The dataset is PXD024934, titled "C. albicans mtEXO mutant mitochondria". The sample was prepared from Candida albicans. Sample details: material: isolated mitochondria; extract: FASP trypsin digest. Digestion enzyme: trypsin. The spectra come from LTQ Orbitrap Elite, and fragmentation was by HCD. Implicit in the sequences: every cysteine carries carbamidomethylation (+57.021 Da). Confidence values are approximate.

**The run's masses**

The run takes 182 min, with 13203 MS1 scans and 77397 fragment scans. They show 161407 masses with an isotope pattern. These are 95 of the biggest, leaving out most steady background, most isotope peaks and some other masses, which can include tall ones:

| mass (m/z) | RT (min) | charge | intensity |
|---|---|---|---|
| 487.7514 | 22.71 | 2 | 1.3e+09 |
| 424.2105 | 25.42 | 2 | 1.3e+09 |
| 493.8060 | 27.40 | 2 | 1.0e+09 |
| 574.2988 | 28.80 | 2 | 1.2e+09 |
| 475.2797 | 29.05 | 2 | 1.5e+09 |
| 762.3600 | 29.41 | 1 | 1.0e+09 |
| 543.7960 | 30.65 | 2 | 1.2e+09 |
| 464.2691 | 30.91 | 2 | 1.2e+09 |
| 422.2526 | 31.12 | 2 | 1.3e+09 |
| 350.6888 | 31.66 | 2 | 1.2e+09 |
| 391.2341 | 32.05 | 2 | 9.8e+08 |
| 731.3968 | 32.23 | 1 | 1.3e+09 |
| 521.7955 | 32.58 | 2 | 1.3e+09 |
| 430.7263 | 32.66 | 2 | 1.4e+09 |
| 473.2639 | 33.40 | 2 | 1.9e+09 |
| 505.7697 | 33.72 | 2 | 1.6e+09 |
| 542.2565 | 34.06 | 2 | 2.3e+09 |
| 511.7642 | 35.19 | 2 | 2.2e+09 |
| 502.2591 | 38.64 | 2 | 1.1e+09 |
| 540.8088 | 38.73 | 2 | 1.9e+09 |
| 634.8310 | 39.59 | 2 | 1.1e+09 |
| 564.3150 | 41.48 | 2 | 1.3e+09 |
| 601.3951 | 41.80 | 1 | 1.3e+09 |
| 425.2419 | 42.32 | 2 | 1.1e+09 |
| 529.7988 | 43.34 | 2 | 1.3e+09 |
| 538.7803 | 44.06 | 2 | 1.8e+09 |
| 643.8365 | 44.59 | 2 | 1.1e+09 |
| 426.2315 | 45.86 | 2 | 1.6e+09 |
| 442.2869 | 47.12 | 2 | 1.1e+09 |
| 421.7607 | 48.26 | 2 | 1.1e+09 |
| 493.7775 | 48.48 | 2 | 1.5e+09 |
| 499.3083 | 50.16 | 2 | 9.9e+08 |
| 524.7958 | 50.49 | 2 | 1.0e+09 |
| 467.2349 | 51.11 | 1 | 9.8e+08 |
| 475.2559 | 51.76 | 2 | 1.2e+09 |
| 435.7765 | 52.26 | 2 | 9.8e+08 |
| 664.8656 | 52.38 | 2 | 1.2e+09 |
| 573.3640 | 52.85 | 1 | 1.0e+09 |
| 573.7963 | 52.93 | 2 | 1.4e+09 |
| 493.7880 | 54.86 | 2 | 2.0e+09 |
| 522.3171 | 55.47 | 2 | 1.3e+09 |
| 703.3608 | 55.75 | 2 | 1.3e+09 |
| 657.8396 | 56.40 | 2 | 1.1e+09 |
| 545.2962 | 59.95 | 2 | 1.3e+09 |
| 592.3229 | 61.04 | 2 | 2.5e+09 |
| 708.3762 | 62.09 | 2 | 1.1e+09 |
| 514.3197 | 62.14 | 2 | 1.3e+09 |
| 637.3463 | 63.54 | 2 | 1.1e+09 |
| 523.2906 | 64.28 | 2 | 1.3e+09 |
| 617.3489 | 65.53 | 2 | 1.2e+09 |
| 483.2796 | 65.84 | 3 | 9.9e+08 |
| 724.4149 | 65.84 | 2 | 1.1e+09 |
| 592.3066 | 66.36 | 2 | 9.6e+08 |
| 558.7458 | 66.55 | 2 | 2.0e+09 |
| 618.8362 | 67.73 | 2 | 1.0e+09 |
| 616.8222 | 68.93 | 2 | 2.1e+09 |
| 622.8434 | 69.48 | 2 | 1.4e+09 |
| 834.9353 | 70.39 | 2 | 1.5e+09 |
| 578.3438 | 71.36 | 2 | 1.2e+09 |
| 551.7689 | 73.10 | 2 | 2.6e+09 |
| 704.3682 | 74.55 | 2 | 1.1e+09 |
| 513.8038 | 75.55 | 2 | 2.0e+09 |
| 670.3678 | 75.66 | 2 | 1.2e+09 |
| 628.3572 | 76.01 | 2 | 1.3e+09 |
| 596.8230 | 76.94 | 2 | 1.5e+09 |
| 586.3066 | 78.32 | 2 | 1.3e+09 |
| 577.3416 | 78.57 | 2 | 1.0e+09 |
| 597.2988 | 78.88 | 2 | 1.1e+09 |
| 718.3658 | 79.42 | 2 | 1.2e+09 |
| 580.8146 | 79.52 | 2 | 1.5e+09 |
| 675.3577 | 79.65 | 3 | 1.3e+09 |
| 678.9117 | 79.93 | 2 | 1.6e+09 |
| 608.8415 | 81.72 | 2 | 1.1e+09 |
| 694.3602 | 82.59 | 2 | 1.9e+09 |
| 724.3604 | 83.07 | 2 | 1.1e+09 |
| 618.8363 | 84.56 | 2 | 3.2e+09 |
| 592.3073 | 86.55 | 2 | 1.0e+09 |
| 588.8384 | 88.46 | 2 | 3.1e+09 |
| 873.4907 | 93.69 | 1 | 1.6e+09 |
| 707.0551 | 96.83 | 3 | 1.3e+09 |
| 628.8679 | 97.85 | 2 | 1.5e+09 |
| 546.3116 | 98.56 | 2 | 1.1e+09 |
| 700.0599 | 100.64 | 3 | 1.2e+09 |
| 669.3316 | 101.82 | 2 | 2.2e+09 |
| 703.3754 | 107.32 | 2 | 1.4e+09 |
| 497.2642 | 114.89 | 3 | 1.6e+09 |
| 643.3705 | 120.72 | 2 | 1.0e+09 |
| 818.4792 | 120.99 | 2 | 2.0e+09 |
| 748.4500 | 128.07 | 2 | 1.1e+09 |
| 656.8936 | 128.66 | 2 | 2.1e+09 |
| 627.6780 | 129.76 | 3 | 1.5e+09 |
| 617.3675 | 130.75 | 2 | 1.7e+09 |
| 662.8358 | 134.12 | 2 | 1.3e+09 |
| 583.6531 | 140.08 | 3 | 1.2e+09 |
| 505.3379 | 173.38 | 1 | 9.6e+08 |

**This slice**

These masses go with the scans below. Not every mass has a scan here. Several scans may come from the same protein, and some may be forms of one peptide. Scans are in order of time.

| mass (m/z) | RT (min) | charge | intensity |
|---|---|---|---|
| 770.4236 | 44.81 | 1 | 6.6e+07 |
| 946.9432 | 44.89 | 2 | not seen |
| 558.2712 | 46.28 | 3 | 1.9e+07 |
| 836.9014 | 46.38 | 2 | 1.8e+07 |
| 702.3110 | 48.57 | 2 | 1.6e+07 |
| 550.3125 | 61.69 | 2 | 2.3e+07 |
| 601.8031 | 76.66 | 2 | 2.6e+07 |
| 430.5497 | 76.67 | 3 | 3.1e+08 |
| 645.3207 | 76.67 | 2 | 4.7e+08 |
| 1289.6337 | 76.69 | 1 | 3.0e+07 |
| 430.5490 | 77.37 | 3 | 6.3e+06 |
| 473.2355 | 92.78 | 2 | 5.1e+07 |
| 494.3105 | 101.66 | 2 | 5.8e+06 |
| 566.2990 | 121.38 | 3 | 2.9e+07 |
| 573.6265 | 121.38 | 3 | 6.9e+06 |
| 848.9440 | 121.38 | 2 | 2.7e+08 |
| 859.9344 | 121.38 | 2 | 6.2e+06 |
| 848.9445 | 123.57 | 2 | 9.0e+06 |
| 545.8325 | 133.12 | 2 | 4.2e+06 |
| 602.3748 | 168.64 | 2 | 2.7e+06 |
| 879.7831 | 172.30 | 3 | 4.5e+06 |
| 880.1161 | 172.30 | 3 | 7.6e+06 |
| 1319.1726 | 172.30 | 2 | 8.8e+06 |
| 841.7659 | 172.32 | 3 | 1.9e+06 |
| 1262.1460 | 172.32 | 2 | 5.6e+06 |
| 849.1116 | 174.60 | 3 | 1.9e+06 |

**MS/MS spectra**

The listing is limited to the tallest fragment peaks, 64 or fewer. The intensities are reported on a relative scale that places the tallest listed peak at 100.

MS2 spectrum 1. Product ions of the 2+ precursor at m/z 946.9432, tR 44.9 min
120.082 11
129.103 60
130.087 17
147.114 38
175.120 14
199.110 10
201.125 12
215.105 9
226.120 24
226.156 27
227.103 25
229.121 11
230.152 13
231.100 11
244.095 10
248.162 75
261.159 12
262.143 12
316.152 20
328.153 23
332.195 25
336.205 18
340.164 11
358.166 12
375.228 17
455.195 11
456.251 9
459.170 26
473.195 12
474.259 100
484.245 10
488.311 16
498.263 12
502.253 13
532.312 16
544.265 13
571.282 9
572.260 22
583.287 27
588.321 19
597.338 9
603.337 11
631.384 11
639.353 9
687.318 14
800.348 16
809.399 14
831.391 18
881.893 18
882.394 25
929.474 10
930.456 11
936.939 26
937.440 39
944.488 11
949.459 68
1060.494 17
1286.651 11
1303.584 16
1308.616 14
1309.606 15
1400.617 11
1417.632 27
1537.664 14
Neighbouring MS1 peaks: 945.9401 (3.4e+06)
Top candidate: KPQNDGCFLNENPETK via the M+2 peak
Confidence in the match: secure
Other candidates: n/a
From: Uncharacterized protein (CAALFM_C200510WA, A0A1D8PG52)
Ion assignments:
  474.259 y4+
  248.162 y2+
  129.103 y1-H2O+
  937.440 prec-H2O++ iso1
  147.114 y1+
  583.287 b5+
  1417.632 b12+
  226.156 b2+
  936.939 prec-H2O++
  882.394 y15++ iso1
  227.103 internal PE
  226.120 internal PQ
  328.153 internal PET
  336.205 b3-H2O+
  831.391 y7+
  881.893 y15++
  130.087 y1-NH3+
  1060.494 b9+
  800.348 b7+
  1303.584 b11+
  1537.664 y13+
  230.152 y2-H2O+
  120.082 imm F
  231.100 internal ET
  340.164 internal PQN
  455.195 internal PQND
  199.110 internal PE-CO
  244.095 internal NE
  456.251 y4-H2O+
  571.282 y5-NH3+

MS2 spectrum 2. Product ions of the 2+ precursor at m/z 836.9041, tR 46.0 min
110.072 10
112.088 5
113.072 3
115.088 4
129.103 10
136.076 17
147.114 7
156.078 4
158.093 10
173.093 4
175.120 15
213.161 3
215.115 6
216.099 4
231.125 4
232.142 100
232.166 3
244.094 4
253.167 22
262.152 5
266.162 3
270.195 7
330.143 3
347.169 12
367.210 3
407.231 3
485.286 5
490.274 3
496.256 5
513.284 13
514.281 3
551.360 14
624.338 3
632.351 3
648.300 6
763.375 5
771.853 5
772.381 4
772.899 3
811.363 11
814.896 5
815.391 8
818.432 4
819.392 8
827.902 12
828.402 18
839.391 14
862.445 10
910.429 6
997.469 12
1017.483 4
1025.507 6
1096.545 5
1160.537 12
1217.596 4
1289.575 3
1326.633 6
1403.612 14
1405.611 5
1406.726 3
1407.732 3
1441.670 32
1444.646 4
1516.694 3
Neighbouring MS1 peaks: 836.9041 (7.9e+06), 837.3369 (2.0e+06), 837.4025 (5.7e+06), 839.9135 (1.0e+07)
Top candidate: LRNEYSVYATEDGR
Confidence in the match: secure
Other candidates: n/a
From: Aspartate transaminase (AAT1, A0A1D8PHC9)
Ion assignments:
  232.142 y2+
  1441.670 b12+
  253.167 b2-NH3+
  828.402 prec-NH3++
  136.076 imm Y
  175.120 y1+
  1403.612 y12+
  513.284 b4+
  827.902 prec-H2O++
  997.469 y9+
  1160.537 y10+
  347.169 y3+
  811.363 y7+
  862.445 b7+
  158.093 y1-NH3+
  270.195 b2+
  648.300 y6+
  215.115 y2-NH3+
  910.429 y8+
  1025.507 b8+
  1326.633 b11+
  763.375 b6+
  1096.545 b9+
  496.256 b4-NH3+
  485.286 a4+
  112.088 imm R-NH3
  771.853 y13-NH3++
  216.099 internal NE-CO
  244.094 internal NE
  173.093 internal AT
  330.143 y3-NH3+
  367.210 b3-NH3+
  1289.575 y11+

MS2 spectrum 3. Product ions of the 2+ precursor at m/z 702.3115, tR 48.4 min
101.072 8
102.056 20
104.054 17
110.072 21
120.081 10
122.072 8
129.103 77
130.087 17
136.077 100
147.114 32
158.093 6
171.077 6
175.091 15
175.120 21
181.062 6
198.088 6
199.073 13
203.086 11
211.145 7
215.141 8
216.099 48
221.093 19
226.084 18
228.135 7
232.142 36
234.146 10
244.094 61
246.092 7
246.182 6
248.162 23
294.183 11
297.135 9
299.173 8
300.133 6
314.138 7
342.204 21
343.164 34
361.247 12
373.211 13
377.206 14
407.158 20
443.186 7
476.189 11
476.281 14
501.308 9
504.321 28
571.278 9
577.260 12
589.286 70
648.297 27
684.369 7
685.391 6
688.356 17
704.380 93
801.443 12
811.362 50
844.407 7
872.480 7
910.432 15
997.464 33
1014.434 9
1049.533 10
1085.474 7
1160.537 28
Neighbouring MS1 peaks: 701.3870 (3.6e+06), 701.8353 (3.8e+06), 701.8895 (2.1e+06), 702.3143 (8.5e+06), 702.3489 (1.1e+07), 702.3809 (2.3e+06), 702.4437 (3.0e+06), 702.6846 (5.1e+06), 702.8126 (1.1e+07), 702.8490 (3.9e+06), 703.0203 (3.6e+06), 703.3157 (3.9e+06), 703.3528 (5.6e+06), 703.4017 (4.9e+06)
Against scan 2, the neutral mass is about 269.19 Da lighter. Shared peaks include that scan's y1+, y2+, y6+, y7+, y8+, y9+ and y10+. Shifted by that mass: that scan's b4+ to 244.094 (b2+ here).
Top candidate: NEYSVYATEDGR
Confidence in the match: secure
Other candidates: n/a
From: Aspartate transaminase (AAT1, A0A1D8PHC9)
Ion assignments:
  136.077 imm Y
  244.094 b2+
  811.362 y7+
  216.099 a2+
  232.142 y2+
  997.464 y9+
  1160.537 y10+
  648.297 y6+
  175.120 y1+
  407.158 b3+
  102.056 imm E
  226.084 b2-H2O+
  910.432 y8+
  577.260 y5+
  158.093 y1-NH3+

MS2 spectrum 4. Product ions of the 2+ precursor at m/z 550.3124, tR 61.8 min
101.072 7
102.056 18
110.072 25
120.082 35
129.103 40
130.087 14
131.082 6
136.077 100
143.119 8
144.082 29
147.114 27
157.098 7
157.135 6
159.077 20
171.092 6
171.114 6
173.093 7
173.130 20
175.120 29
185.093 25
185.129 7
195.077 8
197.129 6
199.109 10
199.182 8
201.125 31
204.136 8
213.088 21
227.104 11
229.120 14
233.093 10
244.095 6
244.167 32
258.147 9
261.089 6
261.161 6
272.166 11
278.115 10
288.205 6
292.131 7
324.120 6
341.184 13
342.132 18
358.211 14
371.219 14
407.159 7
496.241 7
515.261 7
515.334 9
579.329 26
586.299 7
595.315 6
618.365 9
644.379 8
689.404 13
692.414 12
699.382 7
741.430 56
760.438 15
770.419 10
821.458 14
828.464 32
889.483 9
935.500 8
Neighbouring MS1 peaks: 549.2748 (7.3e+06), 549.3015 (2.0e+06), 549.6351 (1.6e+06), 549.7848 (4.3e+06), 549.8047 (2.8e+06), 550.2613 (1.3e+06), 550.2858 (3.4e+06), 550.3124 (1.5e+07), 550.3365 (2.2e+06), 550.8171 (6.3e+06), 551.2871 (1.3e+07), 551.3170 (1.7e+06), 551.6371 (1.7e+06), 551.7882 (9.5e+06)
Top candidate: TGLSPEQVIR
Confidence in the match: secure
Other candidates: n/a
From: Aspartate transaminase (AAT1, A0A1D8PHC9)
Ion assignments:
  741.430 y6+
  244.167 a3+
  828.464 y7+
  175.120 y1+
  159.077 b2+
  102.056 imm E
  371.219 y6++
  341.184 b4-H2O+
  272.166 b3+
  515.334 y4+
  258.147 internal GLS
  644.379 y5+
  101.072 imm Q
  288.205 y2+
  131.082 a2+

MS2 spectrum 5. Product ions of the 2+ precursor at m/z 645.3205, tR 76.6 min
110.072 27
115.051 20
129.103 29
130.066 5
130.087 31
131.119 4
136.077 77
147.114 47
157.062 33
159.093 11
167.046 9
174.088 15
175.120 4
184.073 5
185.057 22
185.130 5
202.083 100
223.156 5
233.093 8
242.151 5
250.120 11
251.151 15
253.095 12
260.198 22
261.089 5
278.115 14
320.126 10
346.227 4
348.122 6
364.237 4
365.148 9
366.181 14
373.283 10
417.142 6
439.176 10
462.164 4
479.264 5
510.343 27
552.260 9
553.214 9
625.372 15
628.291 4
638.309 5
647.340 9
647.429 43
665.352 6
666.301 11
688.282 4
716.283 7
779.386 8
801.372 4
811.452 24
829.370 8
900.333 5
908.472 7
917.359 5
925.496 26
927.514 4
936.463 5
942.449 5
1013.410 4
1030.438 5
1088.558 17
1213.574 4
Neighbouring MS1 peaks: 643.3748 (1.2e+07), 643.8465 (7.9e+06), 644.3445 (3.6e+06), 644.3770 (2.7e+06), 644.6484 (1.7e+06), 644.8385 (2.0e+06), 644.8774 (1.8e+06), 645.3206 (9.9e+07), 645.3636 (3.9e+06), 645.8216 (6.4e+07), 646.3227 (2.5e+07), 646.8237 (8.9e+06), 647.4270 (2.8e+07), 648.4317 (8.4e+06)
Top candidate: SNYNWDHLLK
Confidence in the match: secure
Other candidates: n/a
From: Aspartate transaminase (AAT1, A0A1D8PHC9)
Ion assignments:
  202.083 b2+
  136.077 imm Y
  147.114 y1+
  130.087 y1-NH3+
  129.103 y1-H2O+
  510.343 y4+
  110.072 imm H
  925.496 y7+
  811.452 y6+
  185.057 b2-NH3+
  260.198 y2+
  1088.558 y8+
  625.372 y5+
  174.088 a2+
  251.151 internal HL
  278.115 internal NY
  366.181 internal DHL
  253.095 internal DH
  250.120 internal NY-CO
  159.093 imm W
  439.176 internal WDH
  373.283 y3+
  552.260 internal WDHL
  365.148 b3+
  908.472 y7-NH3+
  348.122 b3-NH3+
  900.333 b7-NH3+
  223.156 internal HL-CO
  479.264 internal DHLL
  917.359 b7+
  1030.438 b8+
  184.073 b2-H2O+
  462.164 b4-NH3+
  1013.410 b8-NH3+
  364.237 internal HLL

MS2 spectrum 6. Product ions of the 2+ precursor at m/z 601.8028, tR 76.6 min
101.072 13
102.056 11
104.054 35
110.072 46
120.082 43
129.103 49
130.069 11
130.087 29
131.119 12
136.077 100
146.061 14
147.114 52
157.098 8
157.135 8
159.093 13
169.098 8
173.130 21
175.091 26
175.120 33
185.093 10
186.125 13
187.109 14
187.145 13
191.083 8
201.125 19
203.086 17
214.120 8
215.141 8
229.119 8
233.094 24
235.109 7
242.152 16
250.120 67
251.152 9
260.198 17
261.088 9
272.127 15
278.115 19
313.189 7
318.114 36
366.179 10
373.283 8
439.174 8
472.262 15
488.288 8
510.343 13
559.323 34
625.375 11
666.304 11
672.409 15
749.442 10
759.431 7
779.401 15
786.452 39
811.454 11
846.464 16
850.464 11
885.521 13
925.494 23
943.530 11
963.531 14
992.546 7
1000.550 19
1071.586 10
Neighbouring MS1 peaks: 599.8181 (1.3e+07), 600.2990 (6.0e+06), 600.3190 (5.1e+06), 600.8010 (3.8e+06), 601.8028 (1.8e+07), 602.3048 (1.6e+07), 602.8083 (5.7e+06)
Against scan 5, this peptide measures about 87.04 Da lighter. The two peak together, so the shorter may have broken off the longer in the ion source. Recurring here: scan 5's y1+, y2+, y3+, y4+, y5+, y6+ and y7+. Moved by the same mass: scan 5's b3+ to 278.115 (b2+ here).
Top candidate: NYNWDHLLK
Confidence in the match: secure
Other candidates: n/a
From: Aspartate transaminase (AAT1, A0A1D8PHC9)
Ion assignments:
  136.077 imm Y
  250.120 a2+
  147.114 y1+
  129.103 y1-H2O+
  110.072 imm H
  130.087 y1-NH3+
  925.494 y7+
  278.115 b2+
  260.198 y2+
  159.093 imm W
  510.343 y4+
  811.454 y6+
  625.375 y5+
  366.179 internal DHL
  261.088 b2-NH3+
  439.174 internal WDH
  373.283 y3+
  313.189 y5++

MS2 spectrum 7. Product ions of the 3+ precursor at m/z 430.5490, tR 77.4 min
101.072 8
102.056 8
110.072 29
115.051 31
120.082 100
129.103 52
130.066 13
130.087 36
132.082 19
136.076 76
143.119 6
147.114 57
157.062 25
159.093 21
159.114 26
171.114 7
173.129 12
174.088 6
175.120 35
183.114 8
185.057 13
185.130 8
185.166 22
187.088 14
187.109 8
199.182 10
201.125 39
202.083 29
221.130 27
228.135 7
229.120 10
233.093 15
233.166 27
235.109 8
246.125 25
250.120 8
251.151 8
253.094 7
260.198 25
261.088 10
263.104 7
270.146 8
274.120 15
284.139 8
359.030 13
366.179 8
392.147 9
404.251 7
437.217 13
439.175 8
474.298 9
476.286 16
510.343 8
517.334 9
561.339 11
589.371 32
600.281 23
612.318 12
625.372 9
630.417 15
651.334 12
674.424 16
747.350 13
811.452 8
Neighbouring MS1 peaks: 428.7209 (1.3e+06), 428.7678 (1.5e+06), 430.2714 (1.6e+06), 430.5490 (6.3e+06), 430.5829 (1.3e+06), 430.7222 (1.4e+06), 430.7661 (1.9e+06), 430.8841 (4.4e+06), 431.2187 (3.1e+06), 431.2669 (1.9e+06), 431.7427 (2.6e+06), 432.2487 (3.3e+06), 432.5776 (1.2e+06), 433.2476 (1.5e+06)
Same neutral mass as scan 5, in a different charge state. Recurring here: scan 5's b2+, y1+, y2+, y4+, y5+ and y6+.
Top candidate: SNYNWDHLLK
Confidence in the match: secure
Other candidates: n/a
From: Aspartate transaminase (AAT1, A0A1D8PHC9)
Ion assignments:
  136.076 imm Y
  147.114 y1+
  129.103 y1-H2O+
  130.087 y1-NH3+
  202.083 b2+
  110.072 imm H
  260.198 y2+
  159.093 imm W
  185.057 b2-NH3+
  625.372 y5+
  510.343 y4+
  811.452 y6+
  439.175 internal WDH
  366.179 internal DHL
  174.088 a2+

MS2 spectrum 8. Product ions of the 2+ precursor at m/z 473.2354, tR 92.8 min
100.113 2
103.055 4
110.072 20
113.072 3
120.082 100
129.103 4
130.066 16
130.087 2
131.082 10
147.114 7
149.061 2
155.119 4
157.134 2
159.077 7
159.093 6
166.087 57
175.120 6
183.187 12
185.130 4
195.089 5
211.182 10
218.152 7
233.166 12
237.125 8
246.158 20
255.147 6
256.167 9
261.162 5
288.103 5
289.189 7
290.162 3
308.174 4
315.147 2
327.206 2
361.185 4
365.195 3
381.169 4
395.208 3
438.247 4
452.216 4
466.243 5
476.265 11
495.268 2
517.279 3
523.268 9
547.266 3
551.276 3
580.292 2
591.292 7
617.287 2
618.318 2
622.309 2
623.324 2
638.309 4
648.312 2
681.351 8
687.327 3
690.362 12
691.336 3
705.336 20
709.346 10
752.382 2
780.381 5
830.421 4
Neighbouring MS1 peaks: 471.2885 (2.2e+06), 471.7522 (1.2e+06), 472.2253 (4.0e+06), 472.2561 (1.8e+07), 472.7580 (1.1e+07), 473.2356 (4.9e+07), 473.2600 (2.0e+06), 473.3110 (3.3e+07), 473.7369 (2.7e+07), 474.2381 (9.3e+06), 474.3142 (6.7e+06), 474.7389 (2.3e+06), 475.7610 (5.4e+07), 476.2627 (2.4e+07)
Top candidate: no peptide assigned

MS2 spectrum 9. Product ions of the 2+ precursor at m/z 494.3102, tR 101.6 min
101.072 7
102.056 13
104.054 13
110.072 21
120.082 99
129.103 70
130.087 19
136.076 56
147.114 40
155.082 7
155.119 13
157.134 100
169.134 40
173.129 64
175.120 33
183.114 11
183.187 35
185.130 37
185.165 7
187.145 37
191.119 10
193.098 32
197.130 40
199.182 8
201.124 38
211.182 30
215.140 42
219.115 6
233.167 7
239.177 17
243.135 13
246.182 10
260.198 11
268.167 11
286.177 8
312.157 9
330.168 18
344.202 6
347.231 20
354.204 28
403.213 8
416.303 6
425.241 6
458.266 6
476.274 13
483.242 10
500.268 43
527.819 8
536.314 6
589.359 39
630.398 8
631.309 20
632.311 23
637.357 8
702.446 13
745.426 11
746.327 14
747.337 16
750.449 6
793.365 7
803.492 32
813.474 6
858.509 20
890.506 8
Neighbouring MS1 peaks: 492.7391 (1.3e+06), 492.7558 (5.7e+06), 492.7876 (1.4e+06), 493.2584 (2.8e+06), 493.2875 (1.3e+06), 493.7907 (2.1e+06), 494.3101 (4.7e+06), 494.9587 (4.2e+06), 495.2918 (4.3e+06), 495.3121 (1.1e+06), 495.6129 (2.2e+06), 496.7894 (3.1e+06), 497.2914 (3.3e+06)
Top candidate: ALTILESLK
Confidence in the match: secure
Other candidates: n/a
From: Uncharacterized protein (CAALFM_C200510WA, A0A1D8PG52)
Ion assignments:
  157.134 a2+
  129.103 y1-H2O+
  147.114 y1+
  589.359 y5+
  185.130 b2+
  803.492 y7+
  347.231 y3+
  130.087 y1-NH3+
  330.168 internal LES
  476.274 y4+
  702.446 y6+
  102.056 imm E
  268.167 b3-H2O+
  260.198 y2+
  312.157 internal LES-H2O
  286.177 b3+
  458.266 y4-H2O+

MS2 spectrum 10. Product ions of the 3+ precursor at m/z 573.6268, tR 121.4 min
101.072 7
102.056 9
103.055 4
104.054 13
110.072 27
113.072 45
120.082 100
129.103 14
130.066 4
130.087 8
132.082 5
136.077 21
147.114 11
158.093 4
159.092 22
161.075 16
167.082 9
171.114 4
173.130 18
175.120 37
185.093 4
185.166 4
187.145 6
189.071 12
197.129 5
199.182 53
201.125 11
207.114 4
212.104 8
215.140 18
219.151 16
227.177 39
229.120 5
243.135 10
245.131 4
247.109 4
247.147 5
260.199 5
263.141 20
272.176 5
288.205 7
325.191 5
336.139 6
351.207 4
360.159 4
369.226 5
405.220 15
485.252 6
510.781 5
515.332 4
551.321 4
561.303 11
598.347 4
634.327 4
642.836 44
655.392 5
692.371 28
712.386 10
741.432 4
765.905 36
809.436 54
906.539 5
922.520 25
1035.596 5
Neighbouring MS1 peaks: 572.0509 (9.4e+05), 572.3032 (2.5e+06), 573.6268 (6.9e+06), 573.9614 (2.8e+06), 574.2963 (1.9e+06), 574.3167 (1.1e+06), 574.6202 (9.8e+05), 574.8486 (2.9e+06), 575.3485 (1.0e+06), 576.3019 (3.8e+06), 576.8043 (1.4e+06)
Compared with scan 4, the neutral mass is about 619.25 Da heavier. The peaks in common include scan 4's y1+, y2+ and y4+.
Top candidate: GMFVYTGLSPEQVIR + a sodium ion in place of a proton (+21.982 Da) (site open)
Confidence in the match: probable
Other candidates: n/a
From: Aspartate transaminase (AAT1, A0A1D8PHC9)
Ion assignments:
  120.082 imm F
  642.836 y11++
  175.120 y1+
  765.905 y13++
  692.371 y12++
  136.077 imm Y
  161.075 a2+
  104.054 imm M
  189.071 b2+
  561.303 y10++
  101.072 imm Q
  288.205 y2+
  336.139 b3+
  510.781 y9++
  158.093 y1-NH3+
  515.332 y4+
  634.327 y11-NH3++

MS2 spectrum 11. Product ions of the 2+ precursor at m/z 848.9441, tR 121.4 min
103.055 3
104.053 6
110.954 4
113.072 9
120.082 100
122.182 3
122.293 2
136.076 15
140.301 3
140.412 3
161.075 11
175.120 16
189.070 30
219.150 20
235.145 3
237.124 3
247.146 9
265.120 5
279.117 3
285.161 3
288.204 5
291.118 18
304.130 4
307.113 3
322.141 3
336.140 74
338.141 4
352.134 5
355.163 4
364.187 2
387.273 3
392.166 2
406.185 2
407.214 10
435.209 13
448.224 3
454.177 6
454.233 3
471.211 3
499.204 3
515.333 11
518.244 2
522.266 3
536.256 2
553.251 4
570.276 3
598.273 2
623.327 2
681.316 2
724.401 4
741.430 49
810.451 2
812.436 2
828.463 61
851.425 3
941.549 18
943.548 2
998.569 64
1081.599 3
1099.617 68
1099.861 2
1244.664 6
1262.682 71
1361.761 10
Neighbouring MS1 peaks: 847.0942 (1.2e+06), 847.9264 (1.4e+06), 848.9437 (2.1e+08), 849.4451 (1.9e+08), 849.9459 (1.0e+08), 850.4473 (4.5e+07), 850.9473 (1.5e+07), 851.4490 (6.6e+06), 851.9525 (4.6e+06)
Against scan 10, the neutral mass is about 21.98 Da lighter. The peaks in common include that scan's b2+, b3+, y1+, y2+ and y4+.
Top candidate: GMFVYTGLSPEQVIR
Confidence in the match: secure
Other candidates: n/a
From: Aspartate transaminase (AAT1, A0A1D8PHC9)
Ion assignments:
  120.082 imm F
  336.140 b3+
  1262.682 y11+
  1099.617 y10+
  998.569 y9+
  828.463 y7+
  741.430 y6+
  189.070 b2+
  219.150 internal FV-CO
  941.549 y8+
  175.120 y1+
  136.076 imm Y
  435.209 b4+
  515.333 y4+
  161.075 a2+
  407.214 a4+
  1361.761 y12+
  247.146 internal FV
  104.053 imm M
  1244.664 y11-H2O+
  265.120 internal YT
  288.204 y2+
  355.163 internal PEQ
  304.130 internal YTG-H2O
  724.401 y6-NH3+
  570.276 a5+
  387.273 y3+
  1081.599 y10-H2O+
  454.233 internal PEQV
  322.141 internal YTG
  279.117 internal MF
  237.124 internal YT-CO
  851.425 b8-H2O+
  598.273 b5+
  810.451 y7-H2O+
  681.316 b6-H2O+
  364.187 internal VYT
  623.327 y11-NH3++

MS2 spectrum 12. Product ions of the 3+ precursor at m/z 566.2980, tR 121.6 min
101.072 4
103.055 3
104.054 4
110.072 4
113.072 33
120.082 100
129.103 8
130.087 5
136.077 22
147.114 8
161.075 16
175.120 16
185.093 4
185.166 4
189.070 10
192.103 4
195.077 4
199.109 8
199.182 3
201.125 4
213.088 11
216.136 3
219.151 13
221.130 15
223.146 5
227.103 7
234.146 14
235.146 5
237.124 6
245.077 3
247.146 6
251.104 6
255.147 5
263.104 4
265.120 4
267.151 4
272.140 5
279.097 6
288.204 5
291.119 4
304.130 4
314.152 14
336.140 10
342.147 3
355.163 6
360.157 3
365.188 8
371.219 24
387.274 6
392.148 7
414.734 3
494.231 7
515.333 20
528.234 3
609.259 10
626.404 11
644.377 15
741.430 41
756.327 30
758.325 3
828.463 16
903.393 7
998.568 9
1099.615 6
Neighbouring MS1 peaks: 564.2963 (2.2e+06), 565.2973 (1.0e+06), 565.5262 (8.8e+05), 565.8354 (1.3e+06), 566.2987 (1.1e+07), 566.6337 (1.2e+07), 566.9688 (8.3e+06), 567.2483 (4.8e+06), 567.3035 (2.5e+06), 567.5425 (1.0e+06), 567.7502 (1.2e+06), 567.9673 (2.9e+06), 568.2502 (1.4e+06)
Same neutral mass as scan 11, at another charge and at about the same time. Shared peaks include that scan's y1+, y2+, y3+, y4+, y6+, y7+, y9+ and y10+.
Top candidate: GMFVYTGLSPEQVIR
Confidence in the match: secure
Other candidates: n/a
From: Aspartate transaminase (AAT1, A0A1D8PHC9)
Ion assignments:
  120.082 imm F
  741.430 y6+
  371.219 y6++
  136.077 imm Y
  515.333 y4+
  828.463 y7+
  161.075 a2+
  175.120 y1+
  644.377 y5+
  219.151 internal FV-CO
  336.140 b3+
  189.070 b2+
  998.568 y9+
  199.109 internal PE-CO
  227.103 internal PE
  387.274 y3+
  355.163 internal PEQ
  1099.615 y10+
  247.146 internal FV
  237.124 internal YT-CO
  288.204 y2+
  185.093 internal SP
  265.120 internal YT
  104.054 imm M
  101.072 imm Q
  201.125 internal LS
  414.734 y7++

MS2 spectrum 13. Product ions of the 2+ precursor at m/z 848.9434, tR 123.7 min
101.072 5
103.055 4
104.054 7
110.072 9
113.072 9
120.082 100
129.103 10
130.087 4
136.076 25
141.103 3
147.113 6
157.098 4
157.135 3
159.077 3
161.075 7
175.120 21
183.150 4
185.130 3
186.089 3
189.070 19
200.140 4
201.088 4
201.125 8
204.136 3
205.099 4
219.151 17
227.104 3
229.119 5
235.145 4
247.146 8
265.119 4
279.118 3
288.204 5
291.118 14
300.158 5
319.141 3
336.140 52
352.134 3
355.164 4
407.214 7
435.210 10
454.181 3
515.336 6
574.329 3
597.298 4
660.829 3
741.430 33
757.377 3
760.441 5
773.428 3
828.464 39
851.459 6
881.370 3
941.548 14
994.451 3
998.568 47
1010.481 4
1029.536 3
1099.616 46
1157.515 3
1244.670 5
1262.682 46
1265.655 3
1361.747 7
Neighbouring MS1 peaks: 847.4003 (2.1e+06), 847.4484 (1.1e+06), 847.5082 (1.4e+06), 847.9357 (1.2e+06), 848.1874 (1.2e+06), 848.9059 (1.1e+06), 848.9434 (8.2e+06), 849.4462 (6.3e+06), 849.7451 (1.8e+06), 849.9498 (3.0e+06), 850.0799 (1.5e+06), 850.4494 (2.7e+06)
The same neutral mass as scan 12, at another charge, but 2 min later. Recurring here: scan 12's b3+, y1+, y2+, y4+, y6+, y7+, y9+ and y10+.
Top candidate: GMFVYTGLSPEQVIR
Confidence in the match: secure
Other candidates: n/a
From: Aspartate transaminase (AAT1, A0A1D8PHC9)
Ion assignments:
  120.082 imm F
  336.140 b3+
  998.568 y9+
  1262.682 y11+
  1099.616 y10+
  828.464 y7+
  741.430 y6+
  136.076 imm Y
  175.120 y1+
  189.070 b2+
  219.151 internal FV-CO
  941.548 y8+
  435.210 b4+
  201.125 internal LS
  247.146 internal FV
  104.054 imm M
  161.075 a2+
  1361.747 y12+
  407.214 a4+
  515.336 y4+
  288.204 y2+
  1244.670 y11-H2O+
  101.072 imm Q
  265.119 internal YT
  355.164 internal PEQ
  227.104 internal PE
  279.118 internal MF
Apparently also in the isolation window: ASHETPEEIYLGQLSQPQQFLK (3+), giving y1+ 147.113, b2+ 159.077, y6+ 760.441, b8+ 881.370, b9+ 994.451, b10+ 1157.515

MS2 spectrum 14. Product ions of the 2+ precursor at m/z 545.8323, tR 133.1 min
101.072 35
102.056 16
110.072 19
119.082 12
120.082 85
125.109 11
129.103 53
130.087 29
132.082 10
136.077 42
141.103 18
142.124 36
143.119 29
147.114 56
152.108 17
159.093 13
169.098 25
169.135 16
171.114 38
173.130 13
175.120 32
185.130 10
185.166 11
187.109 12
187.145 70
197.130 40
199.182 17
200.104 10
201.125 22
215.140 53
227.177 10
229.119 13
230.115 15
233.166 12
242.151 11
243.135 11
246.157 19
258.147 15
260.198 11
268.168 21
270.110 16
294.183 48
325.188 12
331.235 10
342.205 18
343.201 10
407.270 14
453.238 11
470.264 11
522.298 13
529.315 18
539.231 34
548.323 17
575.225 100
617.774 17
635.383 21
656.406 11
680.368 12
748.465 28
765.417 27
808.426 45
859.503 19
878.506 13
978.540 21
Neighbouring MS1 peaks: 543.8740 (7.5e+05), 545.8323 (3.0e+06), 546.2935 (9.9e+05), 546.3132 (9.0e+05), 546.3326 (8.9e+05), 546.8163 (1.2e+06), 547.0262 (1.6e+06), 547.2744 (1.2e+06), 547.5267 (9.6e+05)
Top candidate: LTQLLDIFK
Confidence in the match: secure
Other candidates: n/a
From: Uncharacterized protein (CAALFM_C200510WA, A0A1D8PG52)
Ion assignments:
  120.082 imm F
  187.145 a2+
  147.114 y1+
  129.103 y1-H2O+
  215.140 b2+
  294.183 y2+
  197.130 b2-H2O+
  101.072 imm Q
  130.087 y1-NH3+
  748.465 y6+
  635.383 y5+
  859.503 y7-NH3+
  342.205 internal LLD
  407.270 y3+
  522.298 y4+
  325.188 b3-H2O+
  470.264 internal QLLD
  343.201 b3+

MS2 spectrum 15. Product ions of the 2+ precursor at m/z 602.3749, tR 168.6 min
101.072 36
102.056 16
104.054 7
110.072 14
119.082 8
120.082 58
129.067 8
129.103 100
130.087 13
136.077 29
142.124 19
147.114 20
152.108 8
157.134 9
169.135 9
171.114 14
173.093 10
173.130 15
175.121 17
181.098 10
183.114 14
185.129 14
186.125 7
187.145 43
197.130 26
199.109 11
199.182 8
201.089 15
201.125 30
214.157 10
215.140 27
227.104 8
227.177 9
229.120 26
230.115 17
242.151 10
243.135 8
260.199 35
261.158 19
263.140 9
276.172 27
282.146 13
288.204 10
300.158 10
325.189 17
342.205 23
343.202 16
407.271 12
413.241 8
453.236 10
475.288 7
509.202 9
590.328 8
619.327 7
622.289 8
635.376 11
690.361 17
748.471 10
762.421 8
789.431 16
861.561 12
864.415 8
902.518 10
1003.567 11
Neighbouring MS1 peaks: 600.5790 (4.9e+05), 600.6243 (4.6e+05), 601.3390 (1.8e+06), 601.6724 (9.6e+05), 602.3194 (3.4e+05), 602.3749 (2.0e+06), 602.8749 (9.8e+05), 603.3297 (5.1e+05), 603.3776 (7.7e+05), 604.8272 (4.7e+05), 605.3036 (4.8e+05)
Compared with scan 14, the neutral mass is about 113.09 Da heavier. Shared peaks include scan 14's b2+ and b3+. Shifted by that mass: scan 14's y1+ to 260.199 (y2+ here), y2+ to 407.271 (y3+ here), y4+ to 635.376 (y5+ here), y5+ to 748.471 (y6+ here), y6+ to 861.561 (y7+ here).
Top candidate: LTQLLDIFKL
Confidence in the match: secure
Other candidates: n/a
From: Uncharacterized protein (CAALFM_C200510WA, A0A1D8PG52)
Ion assignments:
  120.082 imm F
  187.145 a2+
  101.072 imm Q
  260.199 y2+
  215.140 b2+
  197.130 b2-H2O+
  342.205 internal LLD
  325.189 b3-H2O+
  343.202 b3+
  861.561 y7+
  407.271 y3+
  635.376 y5+
  748.471 y6+

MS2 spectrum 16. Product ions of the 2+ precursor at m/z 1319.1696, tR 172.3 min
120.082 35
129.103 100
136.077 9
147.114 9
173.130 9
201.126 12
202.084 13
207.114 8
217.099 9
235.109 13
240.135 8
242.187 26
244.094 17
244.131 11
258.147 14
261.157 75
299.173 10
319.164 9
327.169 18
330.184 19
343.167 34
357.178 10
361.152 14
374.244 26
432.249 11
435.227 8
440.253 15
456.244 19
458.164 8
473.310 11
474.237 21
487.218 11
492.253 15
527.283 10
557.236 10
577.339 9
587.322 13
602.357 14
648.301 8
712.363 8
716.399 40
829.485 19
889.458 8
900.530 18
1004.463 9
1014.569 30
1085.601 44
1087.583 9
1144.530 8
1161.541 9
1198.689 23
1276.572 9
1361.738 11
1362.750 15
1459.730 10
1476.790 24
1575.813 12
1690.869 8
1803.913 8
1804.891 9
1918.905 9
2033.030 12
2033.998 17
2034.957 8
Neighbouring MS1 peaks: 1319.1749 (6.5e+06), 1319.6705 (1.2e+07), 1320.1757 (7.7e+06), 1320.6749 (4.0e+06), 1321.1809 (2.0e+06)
Top candidate: FSISGINDNNVDYLANAINEVIKN
Confidence in the match: secure
Other candidates: n/a
From: Aspartate transaminase (AAT1, A0A1D8PHC9)
Ion assignments:
  261.157 y2+
  1085.601 y10+
  716.399 y6+
  120.082 imm F
  1014.569 y9+
  242.187 internal IK
  374.244 y3+
  1476.790 y13+
  1198.689 y11+
  474.237 b5-H2O+
  330.184 b3-H2O+
  829.485 y7+
  900.530 y8+
  244.094 internal NE
  1362.750 y12+ iso1
  492.253 b5+
  258.147 internal ISG
  602.357 y5+
  235.109 b2+
  587.322 b6-H2O+
  2033.030 y18+
  201.126 internal SI
  1361.738 y12+
  244.131 y2-NH3+
  473.310 y4+
  299.173 internal LAN
  1459.730 y13-NH3+
  357.178 internal INE
  217.099 b2-H2O+
  136.077 imm Y
  1161.541 b11+
  1276.572 b12+
  173.130 internal SI-CO
  207.114 a2+
  240.135 internal ISG-H2O
  435.227 b4+
  1144.530 b11-NH3+
  1803.913 y16+
  458.164 internal NDNN

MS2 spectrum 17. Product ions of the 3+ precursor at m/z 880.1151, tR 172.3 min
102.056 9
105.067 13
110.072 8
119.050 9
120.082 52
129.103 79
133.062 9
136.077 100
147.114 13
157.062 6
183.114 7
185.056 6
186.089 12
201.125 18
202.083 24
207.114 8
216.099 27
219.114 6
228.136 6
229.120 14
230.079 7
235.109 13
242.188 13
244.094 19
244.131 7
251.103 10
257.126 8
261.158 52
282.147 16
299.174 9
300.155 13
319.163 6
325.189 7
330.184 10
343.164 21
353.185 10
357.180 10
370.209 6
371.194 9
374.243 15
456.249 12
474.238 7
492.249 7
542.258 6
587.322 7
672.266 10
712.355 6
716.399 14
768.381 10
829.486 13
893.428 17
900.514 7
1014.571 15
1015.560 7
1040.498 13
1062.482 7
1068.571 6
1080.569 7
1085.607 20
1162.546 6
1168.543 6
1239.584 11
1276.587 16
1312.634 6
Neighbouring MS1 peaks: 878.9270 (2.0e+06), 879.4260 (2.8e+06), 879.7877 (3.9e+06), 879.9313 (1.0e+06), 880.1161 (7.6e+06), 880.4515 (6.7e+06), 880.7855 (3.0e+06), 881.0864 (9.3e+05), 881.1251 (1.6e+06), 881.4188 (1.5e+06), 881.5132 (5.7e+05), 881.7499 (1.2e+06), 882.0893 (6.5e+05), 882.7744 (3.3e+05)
Top candidate: FSISGINDNNVDYLANAINEVIKN via the M+1 peak
Confidence in the match: secure
Other candidates: n/a
From: Aspartate transaminase (AAT1, A0A1D8PHC9)
Ion assignments:
  136.077 imm Y
  120.082 imm F
  261.158 y2+
  216.099 internal NE-CO
  202.083 internal ND-CO
  343.164 internal IND
  1085.607 y10+
  244.094 internal NE
  201.125 internal SI
  1276.587 b12+
  1014.571 y9+
  374.243 y3+
  229.120 internal EV
  716.399 y6+
  829.486 y7+
  242.188 internal IK
  235.109 b2+
  456.249 internal INEV
  186.089 internal AN
  357.180 internal INE
  330.184 b3-H2O+
  133.062 y1+
  102.056 imm E
  299.174 internal LAN
  257.126 internal ANA
  207.114 a2+
  1062.482 b10+
  230.079 internal ND
  183.114 internal SI-H2O
  244.131 y2-NH3+
  900.514 y8+
  587.322 b6-H2O+
  474.238 b5-H2O+
  492.249 b5+
  1068.571 y10-NH3+
  228.136 internal IN
  370.209 internal LANA

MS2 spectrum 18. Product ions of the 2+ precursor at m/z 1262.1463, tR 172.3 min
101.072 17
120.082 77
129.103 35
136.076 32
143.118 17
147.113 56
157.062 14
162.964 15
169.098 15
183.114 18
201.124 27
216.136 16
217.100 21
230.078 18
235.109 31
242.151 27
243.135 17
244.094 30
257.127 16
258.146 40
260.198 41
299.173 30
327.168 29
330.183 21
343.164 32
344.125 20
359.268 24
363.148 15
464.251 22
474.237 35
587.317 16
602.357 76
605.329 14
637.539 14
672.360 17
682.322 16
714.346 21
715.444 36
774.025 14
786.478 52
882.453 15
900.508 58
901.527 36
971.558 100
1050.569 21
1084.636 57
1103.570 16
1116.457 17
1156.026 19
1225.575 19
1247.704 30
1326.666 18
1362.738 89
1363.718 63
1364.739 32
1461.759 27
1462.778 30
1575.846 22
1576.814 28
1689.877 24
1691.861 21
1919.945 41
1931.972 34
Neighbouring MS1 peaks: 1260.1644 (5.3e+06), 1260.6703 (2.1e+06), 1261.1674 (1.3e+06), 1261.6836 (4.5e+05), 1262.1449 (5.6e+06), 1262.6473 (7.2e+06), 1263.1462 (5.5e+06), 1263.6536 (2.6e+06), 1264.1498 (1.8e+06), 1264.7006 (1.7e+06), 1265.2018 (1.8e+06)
Against scan 16, this peptide measures about 114.05 Da lighter. The peaks in common include scan 16's b2+. Shifted by that mass: that scan's y2+ to 147.113 (y1+ here), y3+ to 260.198 (y2+ here), y4+ to 359.268 (y3+ here), y6+ to 602.357 (y5+ here), y7+ to 715.444 (y6+ here).
Top candidate: FSISGINDNNVDYLANAINEVIK
Confidence in the match: secure
Other candidates: n/a
From: Aspartate transaminase (AAT1, A0A1D8PHC9)
Ion assignments:
  971.558 y9+
  1362.738 y12+
  120.082 imm F
  602.357 y5+
  900.508 y8+
  1084.636 y10+
  147.113 y1+
  786.478 y7+
  260.198 y2+
  258.146 internal ISG
  715.444 y6+
  474.237 b5-H2O+
  129.103 y1-H2O+
  136.076 imm Y
  343.164 internal IND
  235.109 b2+
  299.173 internal LAN
  1247.704 y11+
  244.094 internal NE
  201.124 internal SI
  1689.877 y15+
  359.268 y3+
  1575.846 y14+
  330.183 b3-H2O+
  217.100 b2-H2O+
  230.078 internal ND
  183.114 internal SI-H2O
  587.317 b6-H2O+
  257.127 internal ANA
  605.329 b6+

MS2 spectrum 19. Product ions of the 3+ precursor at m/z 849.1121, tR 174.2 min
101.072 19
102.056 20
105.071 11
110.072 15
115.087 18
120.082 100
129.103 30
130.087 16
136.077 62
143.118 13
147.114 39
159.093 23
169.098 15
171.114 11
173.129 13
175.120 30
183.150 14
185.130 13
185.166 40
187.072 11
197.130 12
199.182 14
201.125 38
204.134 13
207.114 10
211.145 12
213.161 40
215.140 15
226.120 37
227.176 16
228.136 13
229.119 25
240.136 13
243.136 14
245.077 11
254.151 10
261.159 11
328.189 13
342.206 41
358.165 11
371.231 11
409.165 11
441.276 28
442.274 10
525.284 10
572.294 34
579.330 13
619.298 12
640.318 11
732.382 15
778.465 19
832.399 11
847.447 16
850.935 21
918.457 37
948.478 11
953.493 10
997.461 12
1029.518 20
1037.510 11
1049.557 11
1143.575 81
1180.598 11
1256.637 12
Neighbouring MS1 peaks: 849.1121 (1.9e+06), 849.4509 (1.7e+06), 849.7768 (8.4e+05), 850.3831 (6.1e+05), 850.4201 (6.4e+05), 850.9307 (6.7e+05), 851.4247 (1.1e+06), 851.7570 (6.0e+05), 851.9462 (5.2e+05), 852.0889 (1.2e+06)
Top candidate: IVEVIFDESSGLLPQWLDELDK
Confidence in the match: probable
Other candidates: n/a
From: Aspartate transaminase (AAT1, A0A1D8PHC9)
Ion assignments:
  120.082 imm F
  1143.575 y9+
  342.206 b3+
  185.166 a2+
  213.161 b2+
  147.114 y1+
  918.457 y7+
  572.294 y9++
  129.103 y1-H2O+
  441.276 b4+
  159.093 imm W
  102.056 imm E
  101.072 imm Q
  130.087 y1-NH3+
  732.382 y6+
  328.189 internal VEV
  619.298 y5+
  371.231 internal SGLL
  640.318 internal PQWLD
  358.165 internal LDE
  525.284 internal LPQW

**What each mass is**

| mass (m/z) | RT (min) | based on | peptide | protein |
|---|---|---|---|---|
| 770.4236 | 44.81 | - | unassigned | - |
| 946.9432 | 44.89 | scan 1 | KPQNDGCFLNENPETK via the M+2 peak | Uncharacterized protein (A0A1D8PG52) |
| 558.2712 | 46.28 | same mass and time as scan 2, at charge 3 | LRNEYSVYATEDGR | AAT1 |
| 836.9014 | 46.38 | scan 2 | LRNEYSVYATEDGR | AAT1 |
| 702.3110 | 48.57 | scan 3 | NEYSVYATEDGR | AAT1 |
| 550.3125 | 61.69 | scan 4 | TGLSPEQVIR | AAT1 |
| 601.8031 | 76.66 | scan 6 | NYNWDHLLK | AAT1 |
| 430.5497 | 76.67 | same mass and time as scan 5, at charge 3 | SNYNWDHLLK | AAT1 |
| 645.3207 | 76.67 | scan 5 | SNYNWDHLLK | AAT1 |
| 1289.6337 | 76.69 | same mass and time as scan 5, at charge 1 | SNYNWDHLLK | AAT1 |
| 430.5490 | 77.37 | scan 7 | SNYNWDHLLK | AAT1 |
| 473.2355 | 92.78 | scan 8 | unassigned | - |
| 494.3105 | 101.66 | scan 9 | ALTILESLK | Uncharacterized protein (A0A1D8PG52) |
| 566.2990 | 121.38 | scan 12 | GMFVYTGLSPEQVIR | AAT1 |
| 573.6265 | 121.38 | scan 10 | GMFVYTGLSPEQVIR and a sodium ion in place of a proton (+21.982 Da), position not fixed by the fragments | AAT1 |
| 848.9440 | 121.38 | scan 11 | GMFVYTGLSPEQVIR | AAT1 |
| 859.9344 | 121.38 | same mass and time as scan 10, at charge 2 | GMFVYTGLSPEQVIR with a sodium ion in place of a proton (+21.982 Da); the site is not settled | AAT1 |
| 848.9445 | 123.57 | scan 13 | GMFVYTGLSPEQVIR | AAT1 |
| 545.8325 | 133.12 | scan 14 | LTQLLDIFK | Uncharacterized protein (A0A1D8PG52) |
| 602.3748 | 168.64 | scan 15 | LTQLLDIFKL | Uncharacterized protein (A0A1D8PG52) |
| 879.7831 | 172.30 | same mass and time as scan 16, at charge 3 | FSISGINDNNVDYLANAINEVIKN | AAT1 |
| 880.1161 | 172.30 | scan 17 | FSISGINDNNVDYLANAINEVIKN via the M+1 peak | AAT1 |
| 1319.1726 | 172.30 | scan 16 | FSISGINDNNVDYLANAINEVIKN | AAT1 |
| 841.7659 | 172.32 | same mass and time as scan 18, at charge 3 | FSISGINDNNVDYLANAINEVIK | AAT1 |
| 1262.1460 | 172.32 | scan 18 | FSISGINDNNVDYLANAINEVIK | AAT1 |
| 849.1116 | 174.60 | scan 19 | IVEVIFDESSGLLPQWLDELDK | AAT1 |

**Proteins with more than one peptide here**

- Scans 1, 9, 14 and 15: 4 peptides of Uncharacterized protein (CAALFM_C200510WA, A0A1D8PG52). These scans cover residues 180-188, 288-303 and 325-334 of its 334 residues.
- Scans 2, 3, 4, 5, 6, 7, 10, 11, 12, 13, 16, 17, 18 and 19: 9 peptides of Aspartate transaminase (AAT1, A0A1D8PHC9). These scans cover residues 333-354, 373-382 and 385-437 of its 437 residues.